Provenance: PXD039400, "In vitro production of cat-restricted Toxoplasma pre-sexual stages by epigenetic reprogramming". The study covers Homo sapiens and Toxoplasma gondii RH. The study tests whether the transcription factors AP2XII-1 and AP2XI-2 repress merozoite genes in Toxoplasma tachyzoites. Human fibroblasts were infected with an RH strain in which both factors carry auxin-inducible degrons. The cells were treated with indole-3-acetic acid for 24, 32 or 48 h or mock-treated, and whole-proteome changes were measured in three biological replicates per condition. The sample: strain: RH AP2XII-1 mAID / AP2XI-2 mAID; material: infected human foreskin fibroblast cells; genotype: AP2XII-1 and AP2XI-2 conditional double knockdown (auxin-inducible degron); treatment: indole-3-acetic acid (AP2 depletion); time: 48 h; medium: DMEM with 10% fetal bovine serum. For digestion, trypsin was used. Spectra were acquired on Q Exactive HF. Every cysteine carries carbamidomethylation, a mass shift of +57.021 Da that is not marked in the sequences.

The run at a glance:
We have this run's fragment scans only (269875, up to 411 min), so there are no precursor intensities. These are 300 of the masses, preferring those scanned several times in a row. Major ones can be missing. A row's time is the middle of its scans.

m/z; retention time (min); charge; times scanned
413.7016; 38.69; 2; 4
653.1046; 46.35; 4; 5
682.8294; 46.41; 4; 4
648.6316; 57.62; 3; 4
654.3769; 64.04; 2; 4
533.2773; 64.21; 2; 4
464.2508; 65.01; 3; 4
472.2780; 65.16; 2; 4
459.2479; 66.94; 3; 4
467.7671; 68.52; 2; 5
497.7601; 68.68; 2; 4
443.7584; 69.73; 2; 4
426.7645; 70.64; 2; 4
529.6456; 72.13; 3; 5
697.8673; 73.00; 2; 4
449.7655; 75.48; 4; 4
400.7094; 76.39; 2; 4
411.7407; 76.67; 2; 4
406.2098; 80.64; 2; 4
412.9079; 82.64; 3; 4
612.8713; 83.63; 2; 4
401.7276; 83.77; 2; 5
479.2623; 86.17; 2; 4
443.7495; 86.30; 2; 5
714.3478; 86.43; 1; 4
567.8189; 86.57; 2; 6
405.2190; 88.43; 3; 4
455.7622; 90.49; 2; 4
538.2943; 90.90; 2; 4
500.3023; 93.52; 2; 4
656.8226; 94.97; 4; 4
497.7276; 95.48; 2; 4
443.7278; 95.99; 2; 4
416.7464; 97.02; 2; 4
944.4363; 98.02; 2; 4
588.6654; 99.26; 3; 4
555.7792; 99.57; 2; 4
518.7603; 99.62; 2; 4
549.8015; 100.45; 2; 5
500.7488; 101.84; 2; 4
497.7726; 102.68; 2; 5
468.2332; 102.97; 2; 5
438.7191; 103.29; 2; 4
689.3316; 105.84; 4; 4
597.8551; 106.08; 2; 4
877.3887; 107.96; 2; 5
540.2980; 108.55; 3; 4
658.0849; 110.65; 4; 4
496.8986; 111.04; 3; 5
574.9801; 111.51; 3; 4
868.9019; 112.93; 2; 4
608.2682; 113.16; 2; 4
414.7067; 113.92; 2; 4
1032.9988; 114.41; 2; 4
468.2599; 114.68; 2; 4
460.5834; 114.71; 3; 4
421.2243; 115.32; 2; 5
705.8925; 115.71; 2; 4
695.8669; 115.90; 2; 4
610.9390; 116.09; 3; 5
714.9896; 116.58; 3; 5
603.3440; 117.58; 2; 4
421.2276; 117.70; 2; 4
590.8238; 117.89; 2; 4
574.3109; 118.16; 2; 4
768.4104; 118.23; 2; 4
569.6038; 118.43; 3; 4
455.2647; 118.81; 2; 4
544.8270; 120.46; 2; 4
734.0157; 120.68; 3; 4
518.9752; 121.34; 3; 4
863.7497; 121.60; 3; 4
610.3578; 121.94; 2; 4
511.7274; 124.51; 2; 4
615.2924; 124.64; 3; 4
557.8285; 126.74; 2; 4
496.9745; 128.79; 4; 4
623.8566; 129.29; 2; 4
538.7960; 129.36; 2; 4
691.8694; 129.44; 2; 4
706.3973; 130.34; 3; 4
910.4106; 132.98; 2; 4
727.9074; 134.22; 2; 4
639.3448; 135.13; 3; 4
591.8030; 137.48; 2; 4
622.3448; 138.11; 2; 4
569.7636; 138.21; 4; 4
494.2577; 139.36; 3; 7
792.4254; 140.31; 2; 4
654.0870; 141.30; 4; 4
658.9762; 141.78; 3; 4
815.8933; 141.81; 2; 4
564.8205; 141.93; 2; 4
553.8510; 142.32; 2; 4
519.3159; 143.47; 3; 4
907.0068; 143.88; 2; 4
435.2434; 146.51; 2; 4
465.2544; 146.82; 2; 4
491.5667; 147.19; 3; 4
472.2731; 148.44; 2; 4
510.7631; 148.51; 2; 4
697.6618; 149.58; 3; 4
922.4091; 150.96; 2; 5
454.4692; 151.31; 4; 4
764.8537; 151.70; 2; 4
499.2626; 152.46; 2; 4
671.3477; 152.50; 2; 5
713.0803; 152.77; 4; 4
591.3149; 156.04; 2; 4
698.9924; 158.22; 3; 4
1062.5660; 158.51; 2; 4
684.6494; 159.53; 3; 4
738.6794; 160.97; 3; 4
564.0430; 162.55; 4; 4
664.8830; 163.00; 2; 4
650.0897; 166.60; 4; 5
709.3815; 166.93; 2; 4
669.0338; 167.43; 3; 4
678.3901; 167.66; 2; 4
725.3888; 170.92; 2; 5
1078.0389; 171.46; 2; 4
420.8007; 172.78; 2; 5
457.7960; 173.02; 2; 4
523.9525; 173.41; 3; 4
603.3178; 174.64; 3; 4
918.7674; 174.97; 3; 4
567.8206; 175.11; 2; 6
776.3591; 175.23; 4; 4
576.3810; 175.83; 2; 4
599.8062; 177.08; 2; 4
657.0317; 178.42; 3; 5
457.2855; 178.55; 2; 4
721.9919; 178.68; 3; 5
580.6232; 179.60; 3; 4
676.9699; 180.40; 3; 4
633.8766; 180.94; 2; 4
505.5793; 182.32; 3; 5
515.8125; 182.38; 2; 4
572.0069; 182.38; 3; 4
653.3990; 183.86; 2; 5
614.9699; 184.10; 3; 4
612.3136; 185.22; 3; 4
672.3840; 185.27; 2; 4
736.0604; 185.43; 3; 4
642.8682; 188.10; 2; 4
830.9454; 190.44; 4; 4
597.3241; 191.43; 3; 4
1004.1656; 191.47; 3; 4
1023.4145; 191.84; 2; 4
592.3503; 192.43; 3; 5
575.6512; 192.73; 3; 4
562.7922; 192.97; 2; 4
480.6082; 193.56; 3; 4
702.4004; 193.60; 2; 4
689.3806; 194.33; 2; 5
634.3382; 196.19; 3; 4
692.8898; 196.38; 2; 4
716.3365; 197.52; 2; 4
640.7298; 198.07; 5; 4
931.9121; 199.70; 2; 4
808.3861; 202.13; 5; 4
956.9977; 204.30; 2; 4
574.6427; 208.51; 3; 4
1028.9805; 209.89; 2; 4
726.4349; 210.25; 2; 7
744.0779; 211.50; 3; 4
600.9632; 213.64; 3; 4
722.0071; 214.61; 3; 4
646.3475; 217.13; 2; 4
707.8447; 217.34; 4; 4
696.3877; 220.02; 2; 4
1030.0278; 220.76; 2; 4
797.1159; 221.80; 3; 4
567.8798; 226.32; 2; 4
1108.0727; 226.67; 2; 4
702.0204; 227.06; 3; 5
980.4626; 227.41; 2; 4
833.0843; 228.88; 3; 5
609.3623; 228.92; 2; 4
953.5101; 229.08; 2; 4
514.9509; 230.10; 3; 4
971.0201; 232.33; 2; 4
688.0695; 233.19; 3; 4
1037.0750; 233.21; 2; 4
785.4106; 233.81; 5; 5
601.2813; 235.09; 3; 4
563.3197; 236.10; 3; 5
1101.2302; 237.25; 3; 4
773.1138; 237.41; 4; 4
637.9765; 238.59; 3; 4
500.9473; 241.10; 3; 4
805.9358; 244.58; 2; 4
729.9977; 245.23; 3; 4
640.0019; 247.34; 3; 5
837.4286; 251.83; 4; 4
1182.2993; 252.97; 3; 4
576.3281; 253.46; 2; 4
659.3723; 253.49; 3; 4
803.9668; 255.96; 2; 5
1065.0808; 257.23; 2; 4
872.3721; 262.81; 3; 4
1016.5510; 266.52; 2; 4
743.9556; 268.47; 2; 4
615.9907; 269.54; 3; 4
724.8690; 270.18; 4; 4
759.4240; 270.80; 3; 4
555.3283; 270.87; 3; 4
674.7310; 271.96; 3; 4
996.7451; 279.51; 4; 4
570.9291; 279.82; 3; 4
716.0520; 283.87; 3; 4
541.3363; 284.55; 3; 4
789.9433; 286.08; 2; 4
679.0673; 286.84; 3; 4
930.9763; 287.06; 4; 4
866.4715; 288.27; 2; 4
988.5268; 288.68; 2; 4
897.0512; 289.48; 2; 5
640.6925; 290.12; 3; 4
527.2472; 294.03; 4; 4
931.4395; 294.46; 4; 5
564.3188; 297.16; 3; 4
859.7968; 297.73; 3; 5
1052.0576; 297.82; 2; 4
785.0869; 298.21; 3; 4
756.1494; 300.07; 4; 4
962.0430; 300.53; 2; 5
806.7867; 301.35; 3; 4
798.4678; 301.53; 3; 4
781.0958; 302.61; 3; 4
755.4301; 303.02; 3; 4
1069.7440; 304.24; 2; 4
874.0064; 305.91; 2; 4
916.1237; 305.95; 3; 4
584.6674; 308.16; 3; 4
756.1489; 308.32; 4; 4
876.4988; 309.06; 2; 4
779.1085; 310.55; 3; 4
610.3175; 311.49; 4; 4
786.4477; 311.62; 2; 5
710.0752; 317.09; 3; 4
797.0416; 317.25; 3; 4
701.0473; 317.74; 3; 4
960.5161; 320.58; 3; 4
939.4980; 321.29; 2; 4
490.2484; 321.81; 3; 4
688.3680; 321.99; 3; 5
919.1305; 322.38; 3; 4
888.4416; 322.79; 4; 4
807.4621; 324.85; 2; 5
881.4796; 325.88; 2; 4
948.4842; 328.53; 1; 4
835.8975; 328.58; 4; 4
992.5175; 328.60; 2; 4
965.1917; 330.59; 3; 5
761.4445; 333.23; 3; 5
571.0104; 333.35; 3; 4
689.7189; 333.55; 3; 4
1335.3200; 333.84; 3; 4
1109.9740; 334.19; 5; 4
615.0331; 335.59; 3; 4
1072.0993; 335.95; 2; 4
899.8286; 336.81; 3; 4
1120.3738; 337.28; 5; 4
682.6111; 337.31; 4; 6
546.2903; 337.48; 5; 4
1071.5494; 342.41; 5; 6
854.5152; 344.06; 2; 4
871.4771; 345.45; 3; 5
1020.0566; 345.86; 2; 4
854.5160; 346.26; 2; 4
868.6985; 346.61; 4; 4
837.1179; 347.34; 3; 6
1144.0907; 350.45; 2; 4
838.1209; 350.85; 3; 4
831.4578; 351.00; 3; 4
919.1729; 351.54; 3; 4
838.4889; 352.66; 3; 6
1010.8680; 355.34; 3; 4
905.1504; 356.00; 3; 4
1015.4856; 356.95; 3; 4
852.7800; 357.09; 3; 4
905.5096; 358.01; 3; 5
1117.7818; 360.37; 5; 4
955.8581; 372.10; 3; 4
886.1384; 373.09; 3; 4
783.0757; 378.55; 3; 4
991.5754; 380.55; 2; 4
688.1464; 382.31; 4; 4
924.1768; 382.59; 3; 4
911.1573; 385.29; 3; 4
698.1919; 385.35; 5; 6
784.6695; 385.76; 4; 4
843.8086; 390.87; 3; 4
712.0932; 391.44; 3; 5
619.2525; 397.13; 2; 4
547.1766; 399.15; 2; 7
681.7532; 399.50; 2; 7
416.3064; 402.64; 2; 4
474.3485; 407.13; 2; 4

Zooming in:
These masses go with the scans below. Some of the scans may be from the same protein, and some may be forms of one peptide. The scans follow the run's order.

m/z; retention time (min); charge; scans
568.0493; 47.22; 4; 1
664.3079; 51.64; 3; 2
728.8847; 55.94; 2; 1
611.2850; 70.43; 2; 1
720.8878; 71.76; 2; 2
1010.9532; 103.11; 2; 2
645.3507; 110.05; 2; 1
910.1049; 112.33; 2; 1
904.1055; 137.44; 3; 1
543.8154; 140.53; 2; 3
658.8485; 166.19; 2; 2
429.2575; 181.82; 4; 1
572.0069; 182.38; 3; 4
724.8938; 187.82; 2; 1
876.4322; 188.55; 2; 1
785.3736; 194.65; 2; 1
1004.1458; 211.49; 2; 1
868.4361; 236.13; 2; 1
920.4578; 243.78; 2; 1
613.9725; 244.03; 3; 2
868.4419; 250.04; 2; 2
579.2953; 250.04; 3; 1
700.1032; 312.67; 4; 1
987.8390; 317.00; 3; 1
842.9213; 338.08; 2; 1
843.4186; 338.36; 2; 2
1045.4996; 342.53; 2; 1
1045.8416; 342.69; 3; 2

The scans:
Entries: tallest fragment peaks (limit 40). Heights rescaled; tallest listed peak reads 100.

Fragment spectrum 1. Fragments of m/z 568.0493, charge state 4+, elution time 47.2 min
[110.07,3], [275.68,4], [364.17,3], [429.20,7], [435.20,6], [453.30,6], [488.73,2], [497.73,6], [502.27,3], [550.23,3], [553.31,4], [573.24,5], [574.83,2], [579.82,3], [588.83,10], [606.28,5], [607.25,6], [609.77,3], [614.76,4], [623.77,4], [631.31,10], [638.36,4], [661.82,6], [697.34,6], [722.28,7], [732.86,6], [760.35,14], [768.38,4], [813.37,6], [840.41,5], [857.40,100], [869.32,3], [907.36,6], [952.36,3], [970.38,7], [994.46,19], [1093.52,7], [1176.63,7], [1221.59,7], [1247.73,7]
Annotation:
110.07 → immonium H
275.68 → b5 2+
429.20 → y7 2+
453.30 → b4
488.73 → y8-H2O 2+
497.73 → y8 2+
502.27 → y4
553.31 → b12 2+
579.82 → b13-H2O 2+
588.83 → b13 2+
631.31 → y5
638.36 → b14 2+
661.82 → y12 2+
697.34 → y13 2+
732.86 → y14 2+
760.35 → y6
768.38 → y15 2+
857.40 → y7
994.46 → y8
1093.52 → y9
1176.63 → b13
1221.59 → y11
Peptide: RPAKPPSAAATGAVHPEEETPR (confident)
Source protein: Transmembrane protein (TGRH88_034830, A0A7J6K6Q6, Toxoplasma gondii)

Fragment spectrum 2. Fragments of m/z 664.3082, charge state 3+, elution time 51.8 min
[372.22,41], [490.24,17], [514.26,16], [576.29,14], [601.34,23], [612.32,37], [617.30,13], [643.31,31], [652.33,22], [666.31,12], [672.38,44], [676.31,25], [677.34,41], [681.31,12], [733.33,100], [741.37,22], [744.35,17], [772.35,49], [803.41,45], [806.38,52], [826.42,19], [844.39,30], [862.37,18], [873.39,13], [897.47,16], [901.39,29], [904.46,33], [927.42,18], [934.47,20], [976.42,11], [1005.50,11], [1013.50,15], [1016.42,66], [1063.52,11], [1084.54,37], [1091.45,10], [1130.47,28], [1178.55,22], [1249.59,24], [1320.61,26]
Annotation:
576.29 → y5
677.34 → y6
806.38 → y7
927.42 → y17 2+
934.47 → y8
1063.52 → y9
1178.55 → y10
1249.59 → y11
1320.61 → y12
Peptide: HSDPYAAADEKETGSAWR (fairly confident)
Source protein: Transmembrane protein (TGRH88_034830, A0A7J6K6Q6, Toxoplasma gondii)

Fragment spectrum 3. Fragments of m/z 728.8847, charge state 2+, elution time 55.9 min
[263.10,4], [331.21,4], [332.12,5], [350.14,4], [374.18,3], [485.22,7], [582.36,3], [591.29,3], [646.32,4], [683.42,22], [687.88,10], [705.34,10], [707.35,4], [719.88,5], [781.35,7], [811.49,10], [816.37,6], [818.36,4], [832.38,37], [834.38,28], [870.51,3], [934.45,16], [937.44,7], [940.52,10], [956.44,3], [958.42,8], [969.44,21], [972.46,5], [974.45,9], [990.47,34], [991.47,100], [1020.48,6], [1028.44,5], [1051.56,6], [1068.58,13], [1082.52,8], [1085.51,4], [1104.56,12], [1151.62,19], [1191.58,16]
Annotation:
683.42 → y6
719.88 → parent-H2O 2+
811.49 → y7
940.52 → y8
1051.56 → y9-NH3
1068.58 → y9
1151.62 → y10-CH4SO
Peptide: QLM[Oxidation]QEQPLQVAR (fairly confident)
Source protein: 26S proteasome regulatory subunit 7, putative (BN1205_028150, B6KRJ2, Toxoplasma gondii)

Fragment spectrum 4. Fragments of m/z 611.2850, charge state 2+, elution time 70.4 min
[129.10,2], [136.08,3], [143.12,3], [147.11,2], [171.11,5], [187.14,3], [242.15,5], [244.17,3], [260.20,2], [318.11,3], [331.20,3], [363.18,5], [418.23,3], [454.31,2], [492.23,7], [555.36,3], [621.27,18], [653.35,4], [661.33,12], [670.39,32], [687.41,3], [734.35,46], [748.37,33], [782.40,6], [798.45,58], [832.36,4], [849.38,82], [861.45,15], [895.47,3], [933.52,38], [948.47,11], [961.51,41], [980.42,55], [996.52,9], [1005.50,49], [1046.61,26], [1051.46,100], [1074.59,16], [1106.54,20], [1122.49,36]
Annotation:
143.12 → a2
171.11 → b2
242.15 → b3
318.11 → internal-AMD
363.18 → y3
492.23 → y4
621.27 → y5
734.35 → y6
832.36 → y7-NH3
849.38 → y7
980.42 → y8
1051.46 → y9
1122.49 → y10
Peptide: VAAMDIEEGMR (confident)
Source protein: 26S proteasome regulatory subunit 7, putative (BN1205_028150, B6KRJ2, Toxoplasma gondii)
Likely co-fragmented peptide: LTGSLSGWSSPK (2+, m/z 610.32): y1 147.11, y2 244.17, y3 331.20, y4 418.23, y6 661.33, y7 748.37, y8 861.45, y10 1005.50, y11 1106.54

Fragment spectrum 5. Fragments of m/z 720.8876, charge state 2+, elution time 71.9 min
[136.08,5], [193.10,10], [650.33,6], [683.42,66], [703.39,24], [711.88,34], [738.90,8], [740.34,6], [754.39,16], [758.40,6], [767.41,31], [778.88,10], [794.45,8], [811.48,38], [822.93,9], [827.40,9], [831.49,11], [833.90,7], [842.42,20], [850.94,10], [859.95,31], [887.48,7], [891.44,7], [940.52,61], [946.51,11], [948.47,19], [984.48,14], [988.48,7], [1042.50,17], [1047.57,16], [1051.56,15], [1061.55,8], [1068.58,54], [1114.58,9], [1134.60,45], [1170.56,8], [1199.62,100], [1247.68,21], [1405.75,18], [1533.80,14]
Against scan 3, this peptide measures about 15.99 Da lighter. Recurring here: that scan's y6, y7, y8 and y9.
Annotation:
683.42 → y6
711.88 → parent-H2O 2+
740.34 → b6-H2O
794.45 → y7-NH3
811.48 → y7
940.52 → y8
1051.56 → y9-NH3
1068.58 → y9
1199.62 → y10
Peptide: QLMQEQPLQVAR (fairly confident)
Source protein: 26S proteasome regulatory subunit 7, putative (BN1205_028150, B6KRJ2, Toxoplasma gondii)

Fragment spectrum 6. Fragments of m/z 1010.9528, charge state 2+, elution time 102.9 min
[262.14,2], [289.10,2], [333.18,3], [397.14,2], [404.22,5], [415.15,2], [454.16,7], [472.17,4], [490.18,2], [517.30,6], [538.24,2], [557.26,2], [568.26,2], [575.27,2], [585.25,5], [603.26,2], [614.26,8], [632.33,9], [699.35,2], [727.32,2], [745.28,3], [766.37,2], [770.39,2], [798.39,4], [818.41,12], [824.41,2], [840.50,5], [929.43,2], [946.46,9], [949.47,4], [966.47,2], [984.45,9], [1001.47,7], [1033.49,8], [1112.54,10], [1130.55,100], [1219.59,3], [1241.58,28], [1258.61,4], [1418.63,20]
Annotation:
262.14 → y2
289.10 → internal-CQ
333.18 → y3
404.22 → y4
415.15 → b4-H2O
472.17 → b5-H2O
490.18 → b5
517.30 → y5
575.27 → a6
603.26 → b6
614.26 → internal-PSQWD
632.33 → y6
745.28 → b7-H2O
818.41 → y7
946.46 → y8
1033.49 → y9
1112.54 → y10-H2O
1130.55 → y10
1241.58 → y11-NH3
1258.61 → y11
1418.63 → y12
Peptide: ESDTGLCQPSQWDLAADK (confident)
Source protein: 26S proteasome regulatory subunit 7, putative (BN1205_028150, B6KRJ2, Toxoplasma gondii)

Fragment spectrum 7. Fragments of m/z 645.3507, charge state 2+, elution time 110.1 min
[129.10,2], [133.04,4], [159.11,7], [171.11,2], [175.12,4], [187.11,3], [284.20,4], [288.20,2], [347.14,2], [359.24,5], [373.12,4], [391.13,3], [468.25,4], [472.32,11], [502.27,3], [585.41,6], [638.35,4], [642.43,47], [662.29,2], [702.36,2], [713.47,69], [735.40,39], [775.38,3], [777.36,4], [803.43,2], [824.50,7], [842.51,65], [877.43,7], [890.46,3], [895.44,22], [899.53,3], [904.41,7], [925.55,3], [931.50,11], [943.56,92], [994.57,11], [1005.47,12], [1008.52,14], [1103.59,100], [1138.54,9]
Annotation:
133.04 → immonium C(cam)
159.11 → a2
171.11 → internal-GI
175.12 → y1
187.11 → b2
284.20 → internal-GIL
288.20 → y2
347.14 → b3
359.24 → y3
373.12 → internal-CTE-H2O
391.13 → internal-CTE
472.32 → y4
585.41 → y5
642.43 → y6
713.47 → y7
824.50 → y8-H2O
842.51 → y8
925.55 → y9-H2O
943.56 → y9
1103.59 → y10
Peptide: SVCTEAGILAIR (confident)
Source protein: 26S proteasome regulatory subunit 7, putative (BN1205_028150, B6KRJ2, Toxoplasma gondii)

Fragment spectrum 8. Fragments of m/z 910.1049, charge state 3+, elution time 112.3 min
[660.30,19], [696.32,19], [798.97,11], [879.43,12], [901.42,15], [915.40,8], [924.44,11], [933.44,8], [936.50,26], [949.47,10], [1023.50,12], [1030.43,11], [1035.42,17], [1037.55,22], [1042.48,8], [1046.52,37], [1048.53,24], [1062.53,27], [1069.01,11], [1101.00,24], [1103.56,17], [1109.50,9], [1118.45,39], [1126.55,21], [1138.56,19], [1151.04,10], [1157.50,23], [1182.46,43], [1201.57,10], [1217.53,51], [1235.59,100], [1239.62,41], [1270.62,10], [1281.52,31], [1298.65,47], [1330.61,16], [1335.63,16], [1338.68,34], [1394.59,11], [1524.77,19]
Annotation:
924.44 → y9
1023.50 → y10
1069.01 → y20-CH4SO 2+
1101.00 → y20 2+
1138.56 → y11
1235.59 → y12
Peptide: IDPTVTM[Oxidation]MTVEEKPDVTYNDVGGAK isolated at M+2 (doubtful) / IDPTVTMM[Oxidation]TVEEKPDVTYNDVGGAK isolated at M+2 (doubtful)
These differ only in where the modification sits.
Source protein: 26S proteasome regulatory subunit 7, putative (BN1205_028150, B6KRJ2, Toxoplasma gondii), if the peptide is right

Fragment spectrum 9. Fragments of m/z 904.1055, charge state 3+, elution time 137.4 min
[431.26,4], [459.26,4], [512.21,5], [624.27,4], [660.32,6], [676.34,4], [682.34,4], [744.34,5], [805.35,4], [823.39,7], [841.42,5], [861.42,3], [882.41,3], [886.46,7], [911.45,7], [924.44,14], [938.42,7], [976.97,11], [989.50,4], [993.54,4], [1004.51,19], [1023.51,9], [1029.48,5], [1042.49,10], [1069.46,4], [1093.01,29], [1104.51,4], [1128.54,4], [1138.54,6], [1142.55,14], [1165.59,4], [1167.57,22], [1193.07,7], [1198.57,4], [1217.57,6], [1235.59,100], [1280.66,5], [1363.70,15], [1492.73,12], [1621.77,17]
Annotation:
431.26 → y5
660.32 → y7
682.34 → y13 2+
823.39 → y8
911.45 → y17 2+
924.44 → y9
976.97 → y18 2+
1023.51 → y10
1042.49 → y19 2+
1093.01 → y20 2+
1138.54 → y11
1142.55 → y21 2+
1193.07 → y22 2+
1217.57 → y12-H2O
1235.59 → y12
1363.70 → y13
1492.73 → y14
1621.77 → y15
Peptide: IDPTVTMMTVEEKPDVTYNDVGGAK (confident)
Source protein: 26S proteasome regulatory subunit 7, putative (BN1205_028150, B6KRJ2, Toxoplasma gondii)

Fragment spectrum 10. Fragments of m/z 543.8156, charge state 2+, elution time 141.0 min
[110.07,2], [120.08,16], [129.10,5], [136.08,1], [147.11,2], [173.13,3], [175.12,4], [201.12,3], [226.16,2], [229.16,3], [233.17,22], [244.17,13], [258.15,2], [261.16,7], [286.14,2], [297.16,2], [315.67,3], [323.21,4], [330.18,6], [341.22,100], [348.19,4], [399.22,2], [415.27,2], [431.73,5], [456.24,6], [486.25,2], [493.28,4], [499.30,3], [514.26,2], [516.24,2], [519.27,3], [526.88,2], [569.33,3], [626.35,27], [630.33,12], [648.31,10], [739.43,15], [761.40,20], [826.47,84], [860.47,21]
Annotation:
120.08 → immonium F
129.10 → y1-H2O
147.11 → y1
173.13 → internal-LS-CO
201.12 → internal-LS
226.16 → y2-H2O
233.17 → a2
244.17 → y2
258.15 → internal-SLG
261.16 → b2
286.14 → internal-GID
323.21 → y3-H2O
330.18 → b3-H2O
341.22 → y3
348.19 → b3
399.22 → internal-LGID
456.24 → y4
569.33 → y5
626.35 → y6
739.43 → y7
826.47 → y8
Peptide: FLSLGIDPPK (confident)
Source protein: 26S proteasome regulatory subunit 7, putative (BN1205_028150, B6KRJ2, Toxoplasma gondii)

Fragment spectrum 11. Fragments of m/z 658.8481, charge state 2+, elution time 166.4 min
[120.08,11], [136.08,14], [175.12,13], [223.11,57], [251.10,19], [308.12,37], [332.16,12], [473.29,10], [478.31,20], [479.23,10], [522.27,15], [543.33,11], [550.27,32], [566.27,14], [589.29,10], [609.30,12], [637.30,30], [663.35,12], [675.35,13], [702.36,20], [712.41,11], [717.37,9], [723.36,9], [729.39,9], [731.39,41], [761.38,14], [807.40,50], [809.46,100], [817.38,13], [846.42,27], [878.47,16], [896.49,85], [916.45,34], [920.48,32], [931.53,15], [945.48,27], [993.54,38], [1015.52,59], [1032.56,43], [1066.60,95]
Annotation:
120.08 → immonium F
136.08 → immonium Y
223.11 → a2
251.10 → b2
308.12 → b3
332.16 → internal-PYA
478.31 → y4
479.23 → internal-PYAF
550.27 → internal-PYAFA
663.35 → internal-PYAFAI
712.41 → y6
809.46 → y7
878.47 → y8-H2O
896.49 → y8
1066.60 → y10
Peptide: SYGLSPYAFAIK (confident)
Source protein: 26S proteasome regulatory subunit 7, putative (BN1205_028150, B6KRJ2, Toxoplasma gondii)

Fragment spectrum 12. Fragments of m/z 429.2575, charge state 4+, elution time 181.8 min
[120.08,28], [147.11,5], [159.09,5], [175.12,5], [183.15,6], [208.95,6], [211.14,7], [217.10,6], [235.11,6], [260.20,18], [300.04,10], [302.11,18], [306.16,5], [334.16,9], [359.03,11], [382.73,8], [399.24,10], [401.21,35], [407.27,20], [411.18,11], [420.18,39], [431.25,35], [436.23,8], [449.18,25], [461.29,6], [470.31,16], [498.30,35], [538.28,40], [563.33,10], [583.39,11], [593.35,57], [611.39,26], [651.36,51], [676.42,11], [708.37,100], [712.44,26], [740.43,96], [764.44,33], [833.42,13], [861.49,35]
Annotation:
175.12 → y1
183.15 → internal-LP-CO
211.14 → internal-LP
382.73 → y6 2+
399.24 → b3
401.21 → y3
431.25 → y7 2+
461.29 → internal-PLLH
470.31 → a4
498.30 → b4
538.28 → y4
583.39 → a5
611.39 → b5
651.36 → y5
712.44 → a6
740.43 → b6
764.44 → y6
861.49 → y7
Peptide: LREVLELPLLHPER (confident)
Source protein: 26S proteasome regulatory subunit 7, putative (BN1205_028150, B6KRJ2, Toxoplasma gondii)

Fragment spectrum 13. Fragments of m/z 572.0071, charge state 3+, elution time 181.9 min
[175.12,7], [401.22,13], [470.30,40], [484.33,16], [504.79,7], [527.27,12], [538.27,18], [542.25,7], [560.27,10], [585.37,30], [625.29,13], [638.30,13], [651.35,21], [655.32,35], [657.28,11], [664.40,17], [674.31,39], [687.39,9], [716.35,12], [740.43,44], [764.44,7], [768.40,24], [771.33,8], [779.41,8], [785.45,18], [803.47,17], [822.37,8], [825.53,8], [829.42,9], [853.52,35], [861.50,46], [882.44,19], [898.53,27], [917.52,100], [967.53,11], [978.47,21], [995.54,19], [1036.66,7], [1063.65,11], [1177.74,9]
The same neutral mass as scan 12, in a different charge state and at about the same time. The peaks in common include that scan's b6, y1, y3, y4, y5, y6 and y7.
Annotation:
175.12 → y1
401.22 → y3
538.27 → y4
651.35 → y5
687.39 → internal-PLLHPE
740.43 → b6
764.44 → y6
825.53 → a7
853.52 → b7
861.50 → y7
1063.65 → b9
Peptide: LREVLELPLLHPER (confident)
Source protein: 26S proteasome regulatory subunit 7, putative (BN1205_028150, B6KRJ2, Toxoplasma gondii)

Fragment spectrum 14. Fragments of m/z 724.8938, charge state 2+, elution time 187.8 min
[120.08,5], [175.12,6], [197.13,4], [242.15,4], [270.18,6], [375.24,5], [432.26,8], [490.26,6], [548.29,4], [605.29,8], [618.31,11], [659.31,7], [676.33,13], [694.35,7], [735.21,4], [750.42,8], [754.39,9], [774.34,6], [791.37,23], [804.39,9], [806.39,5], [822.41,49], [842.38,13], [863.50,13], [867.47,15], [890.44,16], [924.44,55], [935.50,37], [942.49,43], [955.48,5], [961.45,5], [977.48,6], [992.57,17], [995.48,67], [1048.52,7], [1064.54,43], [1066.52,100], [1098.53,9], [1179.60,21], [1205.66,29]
Annotation:
120.08 → immonium F
175.12 → y1
270.18 → b3
375.24 → y3
490.26 → y4
605.29 → y5
659.31 → y6-NH3
676.33 → y6
924.44 → y8
977.48 → y9-H2O
995.48 → y9
1048.52 → y10-H2O
1066.52 → y10
1179.60 → y11
Peptide: VGLLAATFADDSLR (confident)
Source protein: Uncharacterized protein (BN1205_055500, V4ZCR9, Toxoplasma gondii)

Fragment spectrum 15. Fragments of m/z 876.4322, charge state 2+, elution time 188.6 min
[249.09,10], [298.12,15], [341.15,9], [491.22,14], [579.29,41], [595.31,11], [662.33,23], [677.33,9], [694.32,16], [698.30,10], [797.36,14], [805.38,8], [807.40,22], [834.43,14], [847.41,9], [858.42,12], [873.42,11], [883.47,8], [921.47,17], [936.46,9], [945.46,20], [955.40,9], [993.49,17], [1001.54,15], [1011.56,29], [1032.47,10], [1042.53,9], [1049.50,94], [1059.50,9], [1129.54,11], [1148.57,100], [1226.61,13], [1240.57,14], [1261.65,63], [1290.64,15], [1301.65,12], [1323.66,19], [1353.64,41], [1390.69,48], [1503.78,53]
Annotation:
249.09 → b2
491.22 → b4
579.29 → y5
694.32 → y6
807.40 → y7
945.46 → b8
1032.47 → y9-NH3
1049.50 → y9
1148.57 → y10
1261.65 → y11
1390.69 → y12
1503.78 → y13
Peptide: TM[Oxidation]LEIVNQLDGFEAR (fairly confident)
Source protein: 26S proteasome regulatory subunit 7, putative (BN1205_028150, B6KRJ2, Toxoplasma gondii)

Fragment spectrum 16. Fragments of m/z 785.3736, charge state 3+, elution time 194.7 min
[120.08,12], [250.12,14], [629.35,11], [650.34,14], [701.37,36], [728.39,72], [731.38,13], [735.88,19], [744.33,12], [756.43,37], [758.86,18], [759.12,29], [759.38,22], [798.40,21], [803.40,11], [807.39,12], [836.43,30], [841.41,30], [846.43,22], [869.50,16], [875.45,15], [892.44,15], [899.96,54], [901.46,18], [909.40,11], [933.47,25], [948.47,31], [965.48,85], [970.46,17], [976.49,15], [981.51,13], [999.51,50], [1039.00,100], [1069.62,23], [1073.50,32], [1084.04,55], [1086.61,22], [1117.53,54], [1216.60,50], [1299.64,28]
Annotation:
120.08 → immonium F
250.12 → a2
650.34 → y11 2+
701.37 → y6
728.39 → y13 2+
798.40 → y7-H2O
836.43 → y15 2+
892.44 → y16-NH3 2+
965.48 → y17 2+
1039.00 → y18 2+
Peptide: NYFEETDGVVWVVDSADRPR (fairly confident)
Source protein: ADP-ribosylation factor-like protein 2 (BN1205_035280, B9PSR8, Toxoplasma gondii)

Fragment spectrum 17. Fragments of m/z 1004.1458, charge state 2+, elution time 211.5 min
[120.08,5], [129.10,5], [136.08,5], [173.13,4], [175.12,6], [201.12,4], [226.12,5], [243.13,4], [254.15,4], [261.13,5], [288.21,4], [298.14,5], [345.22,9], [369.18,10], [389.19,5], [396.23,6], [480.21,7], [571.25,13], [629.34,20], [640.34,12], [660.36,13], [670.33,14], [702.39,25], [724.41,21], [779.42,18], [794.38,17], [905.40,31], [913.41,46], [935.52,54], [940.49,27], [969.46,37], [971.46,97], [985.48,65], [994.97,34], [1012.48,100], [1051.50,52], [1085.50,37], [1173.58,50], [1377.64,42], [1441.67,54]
Annotation: no ion series assigned
Peptide: not identified

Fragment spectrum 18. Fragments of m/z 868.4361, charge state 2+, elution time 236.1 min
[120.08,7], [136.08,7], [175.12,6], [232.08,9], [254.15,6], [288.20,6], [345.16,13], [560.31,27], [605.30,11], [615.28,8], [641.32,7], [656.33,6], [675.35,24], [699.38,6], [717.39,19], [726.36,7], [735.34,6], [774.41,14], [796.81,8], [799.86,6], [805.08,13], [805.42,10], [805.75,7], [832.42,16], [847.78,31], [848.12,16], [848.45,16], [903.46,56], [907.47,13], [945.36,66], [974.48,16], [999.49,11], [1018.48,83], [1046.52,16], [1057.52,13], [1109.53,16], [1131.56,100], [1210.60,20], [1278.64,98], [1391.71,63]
Annotation:
120.08 → immonium F
175.12 → y1
232.08 → b2
345.16 → b3
560.31 → y6
605.30 → b5
675.35 → y7
774.41 → y8
903.46 → y9
1018.48 → y10
1131.56 → y11
1278.64 → y12
1391.71 → y13
Peptide: ACILFIDEVDAIGGSR (fairly confident)
Source protein: 26S proteasome regulatory subunit 7, putative (BN1205_028150, B6KRJ2, Toxoplasma gondii)

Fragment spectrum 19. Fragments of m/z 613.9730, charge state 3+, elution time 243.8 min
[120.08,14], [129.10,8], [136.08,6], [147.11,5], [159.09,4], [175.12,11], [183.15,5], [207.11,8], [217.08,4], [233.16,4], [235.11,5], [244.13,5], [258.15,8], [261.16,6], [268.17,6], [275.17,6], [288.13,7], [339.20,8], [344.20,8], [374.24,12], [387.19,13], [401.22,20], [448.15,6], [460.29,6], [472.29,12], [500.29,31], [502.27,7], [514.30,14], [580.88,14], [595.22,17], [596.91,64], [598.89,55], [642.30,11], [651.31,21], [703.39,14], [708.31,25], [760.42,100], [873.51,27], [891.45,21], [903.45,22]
Annotation:
120.08 → immonium F
129.10 → y1-H2O
147.11 → y1
217.08 → b2
258.15 → y2-NH3
275.17 → y2
374.24 → y3
387.19 → internal-IGSE
448.15 → b4
595.22 → b5
703.39 → y6
708.31 → b6
760.42 → y7
873.51 → y8
Peptide: TDACFICVIGSELVQK (confident)
Source protein: 26S proteasome regulatory subunit 7, putative (BN1205_028150, B6KRJ2, Toxoplasma gondii)

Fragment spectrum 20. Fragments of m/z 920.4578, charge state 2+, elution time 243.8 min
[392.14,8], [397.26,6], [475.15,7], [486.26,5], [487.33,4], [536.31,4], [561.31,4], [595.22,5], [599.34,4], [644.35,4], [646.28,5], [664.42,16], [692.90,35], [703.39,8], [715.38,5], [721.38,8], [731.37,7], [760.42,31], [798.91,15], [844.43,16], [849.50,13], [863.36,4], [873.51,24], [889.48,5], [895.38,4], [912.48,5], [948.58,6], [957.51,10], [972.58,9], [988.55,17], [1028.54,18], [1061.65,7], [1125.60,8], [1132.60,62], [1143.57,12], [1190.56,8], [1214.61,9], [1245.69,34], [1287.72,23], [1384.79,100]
The same neutral mass as scan 19, at another charge and at about the same time. Shared peaks include that scan's b5, y6, y7 and y8.
Annotation:
487.33 → y4
595.22 → b5
599.34 → y5-NH3
703.39 → y6
760.42 → y7
873.51 → y8
972.58 → y9
1132.60 → y10
1245.69 → y11
Peptide: TDACFICVIGSELVQK (fairly confident)
Source protein: 26S proteasome regulatory subunit 7, putative (BN1205_028150, B6KRJ2, Toxoplasma gondii)

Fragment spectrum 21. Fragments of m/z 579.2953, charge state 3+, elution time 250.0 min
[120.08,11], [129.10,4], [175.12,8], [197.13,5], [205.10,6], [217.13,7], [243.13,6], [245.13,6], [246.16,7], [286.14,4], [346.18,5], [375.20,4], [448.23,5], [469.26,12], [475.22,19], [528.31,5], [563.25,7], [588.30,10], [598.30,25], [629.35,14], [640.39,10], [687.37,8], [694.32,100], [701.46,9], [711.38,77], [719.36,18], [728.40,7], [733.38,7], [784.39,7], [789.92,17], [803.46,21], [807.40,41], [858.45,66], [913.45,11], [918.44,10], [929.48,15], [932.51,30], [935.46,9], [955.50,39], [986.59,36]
Against scan 15, the neutral mass is about 15.99 Da lighter. Shared peaks include scan 15's y6 and y7. Shifted by that mass: that scan's b4 to 475.22, b8 to 929.48.
Annotation:
120.08 → immonium F
175.12 → y1
205.10 → a2
246.16 → y2
286.14 → internal-LDG
346.18 → b3
375.20 → y3
475.22 → b4
588.30 → b5
687.37 → b6
694.32 → y6
784.39 → b7-NH3
807.40 → y7
918.44 → y8-NH3
929.48 → b8
935.46 → y8
Peptide: TMLEIVNQLDGFEAR (confident)
Source protein: 26S proteasome regulatory subunit 7, putative (BN1205_028150, B6KRJ2, Toxoplasma gondii)
Likely co-fragmented peptide: SDPFLEFFR (2+, m/z 579.29): y3 469.26, y4 598.30, y5 711.38, y6 858.45, y7 955.50

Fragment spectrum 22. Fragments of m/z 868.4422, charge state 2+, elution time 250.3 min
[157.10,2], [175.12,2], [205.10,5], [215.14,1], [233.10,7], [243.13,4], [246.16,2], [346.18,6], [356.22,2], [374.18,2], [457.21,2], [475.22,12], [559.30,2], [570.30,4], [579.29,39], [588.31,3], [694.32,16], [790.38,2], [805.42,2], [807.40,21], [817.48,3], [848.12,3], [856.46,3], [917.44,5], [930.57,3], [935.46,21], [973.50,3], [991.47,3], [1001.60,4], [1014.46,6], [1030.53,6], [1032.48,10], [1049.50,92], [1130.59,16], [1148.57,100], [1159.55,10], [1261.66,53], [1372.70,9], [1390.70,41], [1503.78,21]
The same neutral mass as scan 21, in a different charge state and at about the same time. The peaks in common include scan 21's b3, b4, b5, y1, y2, y6, y7 and y8.
Annotation:
175.12 → y1
205.10 → a2
215.14 → internal-LE-CO
233.10 → b2
243.13 → internal-LE
246.16 → y2
346.18 → b3
356.22 → internal-LEI
374.18 → internal-MLE
457.21 → b4-H2O
475.22 → b4
570.30 → b5-H2O
579.29 → y5
588.31 → b5
694.32 → y6
790.38 → y7-NH3
807.40 → y7
935.46 → y8
1032.48 → y9-NH3
1049.50 → y9
1148.57 → y10
1261.66 → y11
1372.70 → y12-H2O
1390.70 → y12
1503.78 → y13
Peptide: TMLEIVNQLDGFEAR (confident)
Source protein: 26S proteasome regulatory subunit 7, putative (BN1205_028150, B6KRJ2, Toxoplasma gondii)

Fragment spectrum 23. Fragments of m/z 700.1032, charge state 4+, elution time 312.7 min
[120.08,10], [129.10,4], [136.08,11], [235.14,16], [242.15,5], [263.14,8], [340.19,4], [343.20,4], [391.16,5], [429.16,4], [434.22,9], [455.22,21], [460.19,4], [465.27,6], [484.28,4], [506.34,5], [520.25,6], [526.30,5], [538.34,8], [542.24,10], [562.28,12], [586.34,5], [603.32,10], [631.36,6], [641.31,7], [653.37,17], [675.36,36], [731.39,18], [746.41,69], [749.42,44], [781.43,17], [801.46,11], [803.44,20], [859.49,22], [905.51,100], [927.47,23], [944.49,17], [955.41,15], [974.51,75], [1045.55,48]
Annotation: no ion series assigned
Peptide: none found

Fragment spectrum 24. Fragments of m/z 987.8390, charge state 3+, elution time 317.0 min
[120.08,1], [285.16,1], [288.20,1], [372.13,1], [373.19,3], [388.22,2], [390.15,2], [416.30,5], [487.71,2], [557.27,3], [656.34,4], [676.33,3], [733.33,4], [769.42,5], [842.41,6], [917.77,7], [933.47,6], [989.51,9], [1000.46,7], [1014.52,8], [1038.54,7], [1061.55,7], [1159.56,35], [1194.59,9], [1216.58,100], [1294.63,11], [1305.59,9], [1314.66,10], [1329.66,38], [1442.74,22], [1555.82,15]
Annotation:
120.08 → immonium F
372.13 → internal-TCQ-H2O
373.19 → internal-PFQ
390.15 → internal-TCQ
416.30 → y3
557.27 → internal-PSPFQ
656.34 → internal-PSPFQV
733.33 → b6-H2O
769.42 → y14-H2O 2+
933.47 → y8
1159.56 → y10
1216.58 → y11
1329.66 → y12
1442.74 → y13
1555.82 → y14
Peptide: LTCQTFPSPFQVLLLGPEASEDDIRK (fairly confident)
Source protein: DnaJ domain-containing protein (BN1205_032750, A0A125YQI2, Toxoplasma gondii)

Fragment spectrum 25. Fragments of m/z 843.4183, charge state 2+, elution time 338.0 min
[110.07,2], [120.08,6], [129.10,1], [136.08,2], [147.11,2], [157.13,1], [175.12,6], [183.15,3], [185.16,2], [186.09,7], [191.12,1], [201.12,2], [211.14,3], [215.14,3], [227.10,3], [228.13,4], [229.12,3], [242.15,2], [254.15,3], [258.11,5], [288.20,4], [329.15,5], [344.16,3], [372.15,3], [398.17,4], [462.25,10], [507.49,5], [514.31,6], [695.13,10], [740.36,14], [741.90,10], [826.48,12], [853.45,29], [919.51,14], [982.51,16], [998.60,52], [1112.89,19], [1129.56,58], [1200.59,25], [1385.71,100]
Annotation:
120.08 → immonium F
129.10 → y1-H2O
147.11 → y1
186.09 → b2
258.11 → internal-DAA
462.25 → y4
740.36 → y6
853.45 → y7
1129.56 → y9
1200.59 → y10
Peptide: ANLDAAFELFMSEVK isolated at M+1 (confident)
Source protein: DnaJ domain-containing protein (BN1205_032750, A0A125YQI2, Toxoplasma gondii)

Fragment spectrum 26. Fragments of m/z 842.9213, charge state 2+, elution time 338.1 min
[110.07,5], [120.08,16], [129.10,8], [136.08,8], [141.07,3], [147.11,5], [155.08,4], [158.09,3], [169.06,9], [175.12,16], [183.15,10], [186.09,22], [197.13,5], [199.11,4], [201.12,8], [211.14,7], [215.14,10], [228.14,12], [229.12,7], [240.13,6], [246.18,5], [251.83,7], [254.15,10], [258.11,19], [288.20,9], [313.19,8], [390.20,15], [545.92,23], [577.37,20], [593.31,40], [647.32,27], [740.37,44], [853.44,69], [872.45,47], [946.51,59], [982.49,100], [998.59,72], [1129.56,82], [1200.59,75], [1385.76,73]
Annotation:
120.08 → immonium F
129.10 → y1-H2O
147.11 → y1
158.09 → a2
169.06 → b2-NH3
186.09 → b2
201.12 → internal-LD-CO
228.14 → internal-NL
229.12 → internal-LD
246.18 → y2
258.11 → internal-DAA
390.20 → internal-FEL
593.31 → y5
740.37 → y6
853.44 → y7
982.49 → y8
1129.56 → y9
1200.59 → y10
Peptide: ANLDAAFELFMSEVK (confident)
Source protein: DnaJ domain-containing protein (BN1205_032750, A0A125YQI2, Toxoplasma gondii)

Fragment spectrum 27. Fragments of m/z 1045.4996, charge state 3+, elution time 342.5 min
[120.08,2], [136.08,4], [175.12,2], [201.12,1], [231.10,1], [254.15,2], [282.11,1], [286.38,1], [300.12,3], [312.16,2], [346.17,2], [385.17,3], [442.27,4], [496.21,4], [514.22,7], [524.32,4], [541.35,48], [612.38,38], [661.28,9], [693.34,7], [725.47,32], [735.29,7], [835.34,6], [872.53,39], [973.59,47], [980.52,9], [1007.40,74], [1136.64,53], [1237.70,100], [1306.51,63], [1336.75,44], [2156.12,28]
Annotation:
120.08 → immonium F
136.08 → immonium Y
175.12 → y1
201.12 → internal-VT
231.10 → internal-TE
254.15 → internal-PGV
282.11 → internal-DPS-H2O
300.12 → internal-DPS
385.17 → b4
496.21 → b5-H2O
514.22 → b5
524.32 → y5-NH3
541.35 → y5
612.38 → y6
661.28 → b6
725.47 → y7
835.34 → b8
872.53 → y8
973.59 → y9
1007.40 → b10
1136.64 → y10
1237.70 → y11
1306.51 → b13
1336.75 → y12
Peptide: TPDAEFSSGDPSDYVTEVTYTFLAPGVLR (confident)
Source protein: Transmembrane protein (TGRH88_034830, A0A7J6K6Q6, Toxoplasma gondii)

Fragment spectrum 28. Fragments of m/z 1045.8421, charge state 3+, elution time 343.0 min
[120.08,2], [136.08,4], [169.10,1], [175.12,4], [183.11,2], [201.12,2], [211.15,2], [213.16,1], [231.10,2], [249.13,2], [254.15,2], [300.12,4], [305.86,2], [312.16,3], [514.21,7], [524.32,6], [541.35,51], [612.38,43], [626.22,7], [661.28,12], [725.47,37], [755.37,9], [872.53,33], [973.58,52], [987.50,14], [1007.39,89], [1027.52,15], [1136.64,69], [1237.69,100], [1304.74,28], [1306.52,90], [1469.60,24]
Annotation:
120.08 → immonium F
136.08 → immonium Y
169.10 → internal-AP
175.12 → y1
183.11 → internal-VT-H2O
201.12 → internal-VT
213.16 → internal-VL
231.10 → internal-TE
254.15 → internal-PGV
300.12 → internal-DPS
514.21 → b5
524.32 → y5-NH3
541.35 → y5
612.38 → y6
661.28 → b6
725.47 → y7
872.53 → y8
973.58 → y9
1007.39 → b10
1136.64 → y10
1237.69 → y11
1306.52 → b13
1469.60 → b14
Peptide: TPDAEFSSGDPSDYVTEVTYTFLAPGVLR isolated at M+1 (fairly confident)
Source protein: Transmembrane protein (TGRH88_034830, A0A7J6K6Q6, Toxoplasma gondii)

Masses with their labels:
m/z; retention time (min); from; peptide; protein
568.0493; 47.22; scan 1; RPAKPPSAAATGAVHPEEETPR; Transmembrane protein (A0A7J6K6Q6)
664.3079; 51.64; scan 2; HSDPYAAADEKETGSAWR; Transmembrane protein (A0A7J6K6Q6)
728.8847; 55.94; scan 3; QLM[Oxidation]QEQPLQVAR; 26S proteasome regulatory subunit 7, putative (B6KRJ2)
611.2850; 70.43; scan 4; VAAMDIEEGMR; 26S proteasome regulatory subunit 7, putative (B6KRJ2)
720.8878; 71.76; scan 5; QLMQEQPLQVAR; 26S proteasome regulatory subunit 7, putative (B6KRJ2)
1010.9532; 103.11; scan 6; ESDTGLCQPSQWDLAADK; 26S proteasome regulatory subunit 7, putative (B6KRJ2)
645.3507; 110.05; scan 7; SVCTEAGILAIR; 26S proteasome regulatory subunit 7, putative (B6KRJ2)
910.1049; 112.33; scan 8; IDPTVTM[Oxidation]MTVEEKPDVTYNDVGGAK isolated at M+2 (only a guess); 26S proteasome regulatory subunit 7, putative (B6KRJ2), if the peptide is right
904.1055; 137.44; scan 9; IDPTVTMMTVEEKPDVTYNDVGGAK; 26S proteasome regulatory subunit 7, putative (B6KRJ2)
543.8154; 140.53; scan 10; FLSLGIDPPK; 26S proteasome regulatory subunit 7, putative (B6KRJ2)
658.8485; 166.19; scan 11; SYGLSPYAFAIK; 26S proteasome regulatory subunit 7, putative (B6KRJ2)
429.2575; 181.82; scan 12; LREVLELPLLHPER; 26S proteasome regulatory subunit 7, putative (B6KRJ2)
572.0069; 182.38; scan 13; LREVLELPLLHPER; 26S proteasome regulatory subunit 7, putative (B6KRJ2)
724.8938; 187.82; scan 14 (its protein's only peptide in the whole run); VGLLAATFADDSLR; Uncharacterized protein (V4ZCR9) (rests on one peptide)
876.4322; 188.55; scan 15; TM[Oxidation]LEIVNQLDGFEAR; 26S proteasome regulatory subunit 7, putative (B6KRJ2)
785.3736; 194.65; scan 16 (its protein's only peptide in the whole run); NYFEETDGVVWVVDSADRPR; ADP-ribosylation factor-like protein 2 (B9PSR8) (rests on one peptide)
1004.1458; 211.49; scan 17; unknown; -
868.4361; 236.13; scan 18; ACILFIDEVDAIGGSR; 26S proteasome regulatory subunit 7, putative (B6KRJ2)
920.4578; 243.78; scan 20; TDACFICVIGSELVQK; 26S proteasome regulatory subunit 7, putative (B6KRJ2)
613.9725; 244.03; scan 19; TDACFICVIGSELVQK; 26S proteasome regulatory subunit 7, putative (B6KRJ2)
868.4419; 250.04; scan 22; TMLEIVNQLDGFEAR; 26S proteasome regulatory subunit 7, putative (B6KRJ2)
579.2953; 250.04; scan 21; TMLEIVNQLDGFEAR; 26S proteasome regulatory subunit 7, putative (B6KRJ2)
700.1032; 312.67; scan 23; unknown; -
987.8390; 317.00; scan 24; LTCQTFPSPFQVLLLGPEASEDDIRK; DnaJ domain-containing protein (A0A125YQI2)
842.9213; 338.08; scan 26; ANLDAAFELFMSEVK; DnaJ domain-containing protein (A0A125YQI2)
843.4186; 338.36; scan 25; ANLDAAFELFMSEVK isolated at M+1; DnaJ domain-containing protein (A0A125YQI2)
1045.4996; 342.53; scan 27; TPDAEFSSGDPSDYVTEVTYTFLAPGVLR; Transmembrane protein (A0A7J6K6Q6)
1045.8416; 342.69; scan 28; TPDAEFSSGDPSDYVTEVTYTFLAPGVLR isolated at M+1; Transmembrane protein (A0A7J6K6Q6)

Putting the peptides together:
- Scans 1, 2, 27 and 28: 3 peptides of Transmembrane protein (TGRH88_034830, A0A7J6K6Q6, Toxoplasma gondii). These scans cover residues 1948-1976, 2004-2025 and 2089-2106 of its 2209 residues.
- Scans 3, 4, 5, 6, 7, 9, 10, 11, 12, 13, 15, 18, 19, 20, 21 and 22: 11 peptides of 26S proteasome regulatory subunit 7, putative (BN1205_028150, B6KRJ2, Toxoplasma gondii). These scans cover residues 48-59, 80-109, 169-179, 197-221, 227-250, 273-288, 309-324, 341-355 and 430-441 of its 476 residues. Scan 8 may belong here too.
- Scans 24, 25 and 26: 2 peptides of DnaJ domain-containing protein (BN1205_032750, A0A125YQI2, Toxoplasma gondii). These scans cover residues 162-176 and 210-235 of its 432 residues.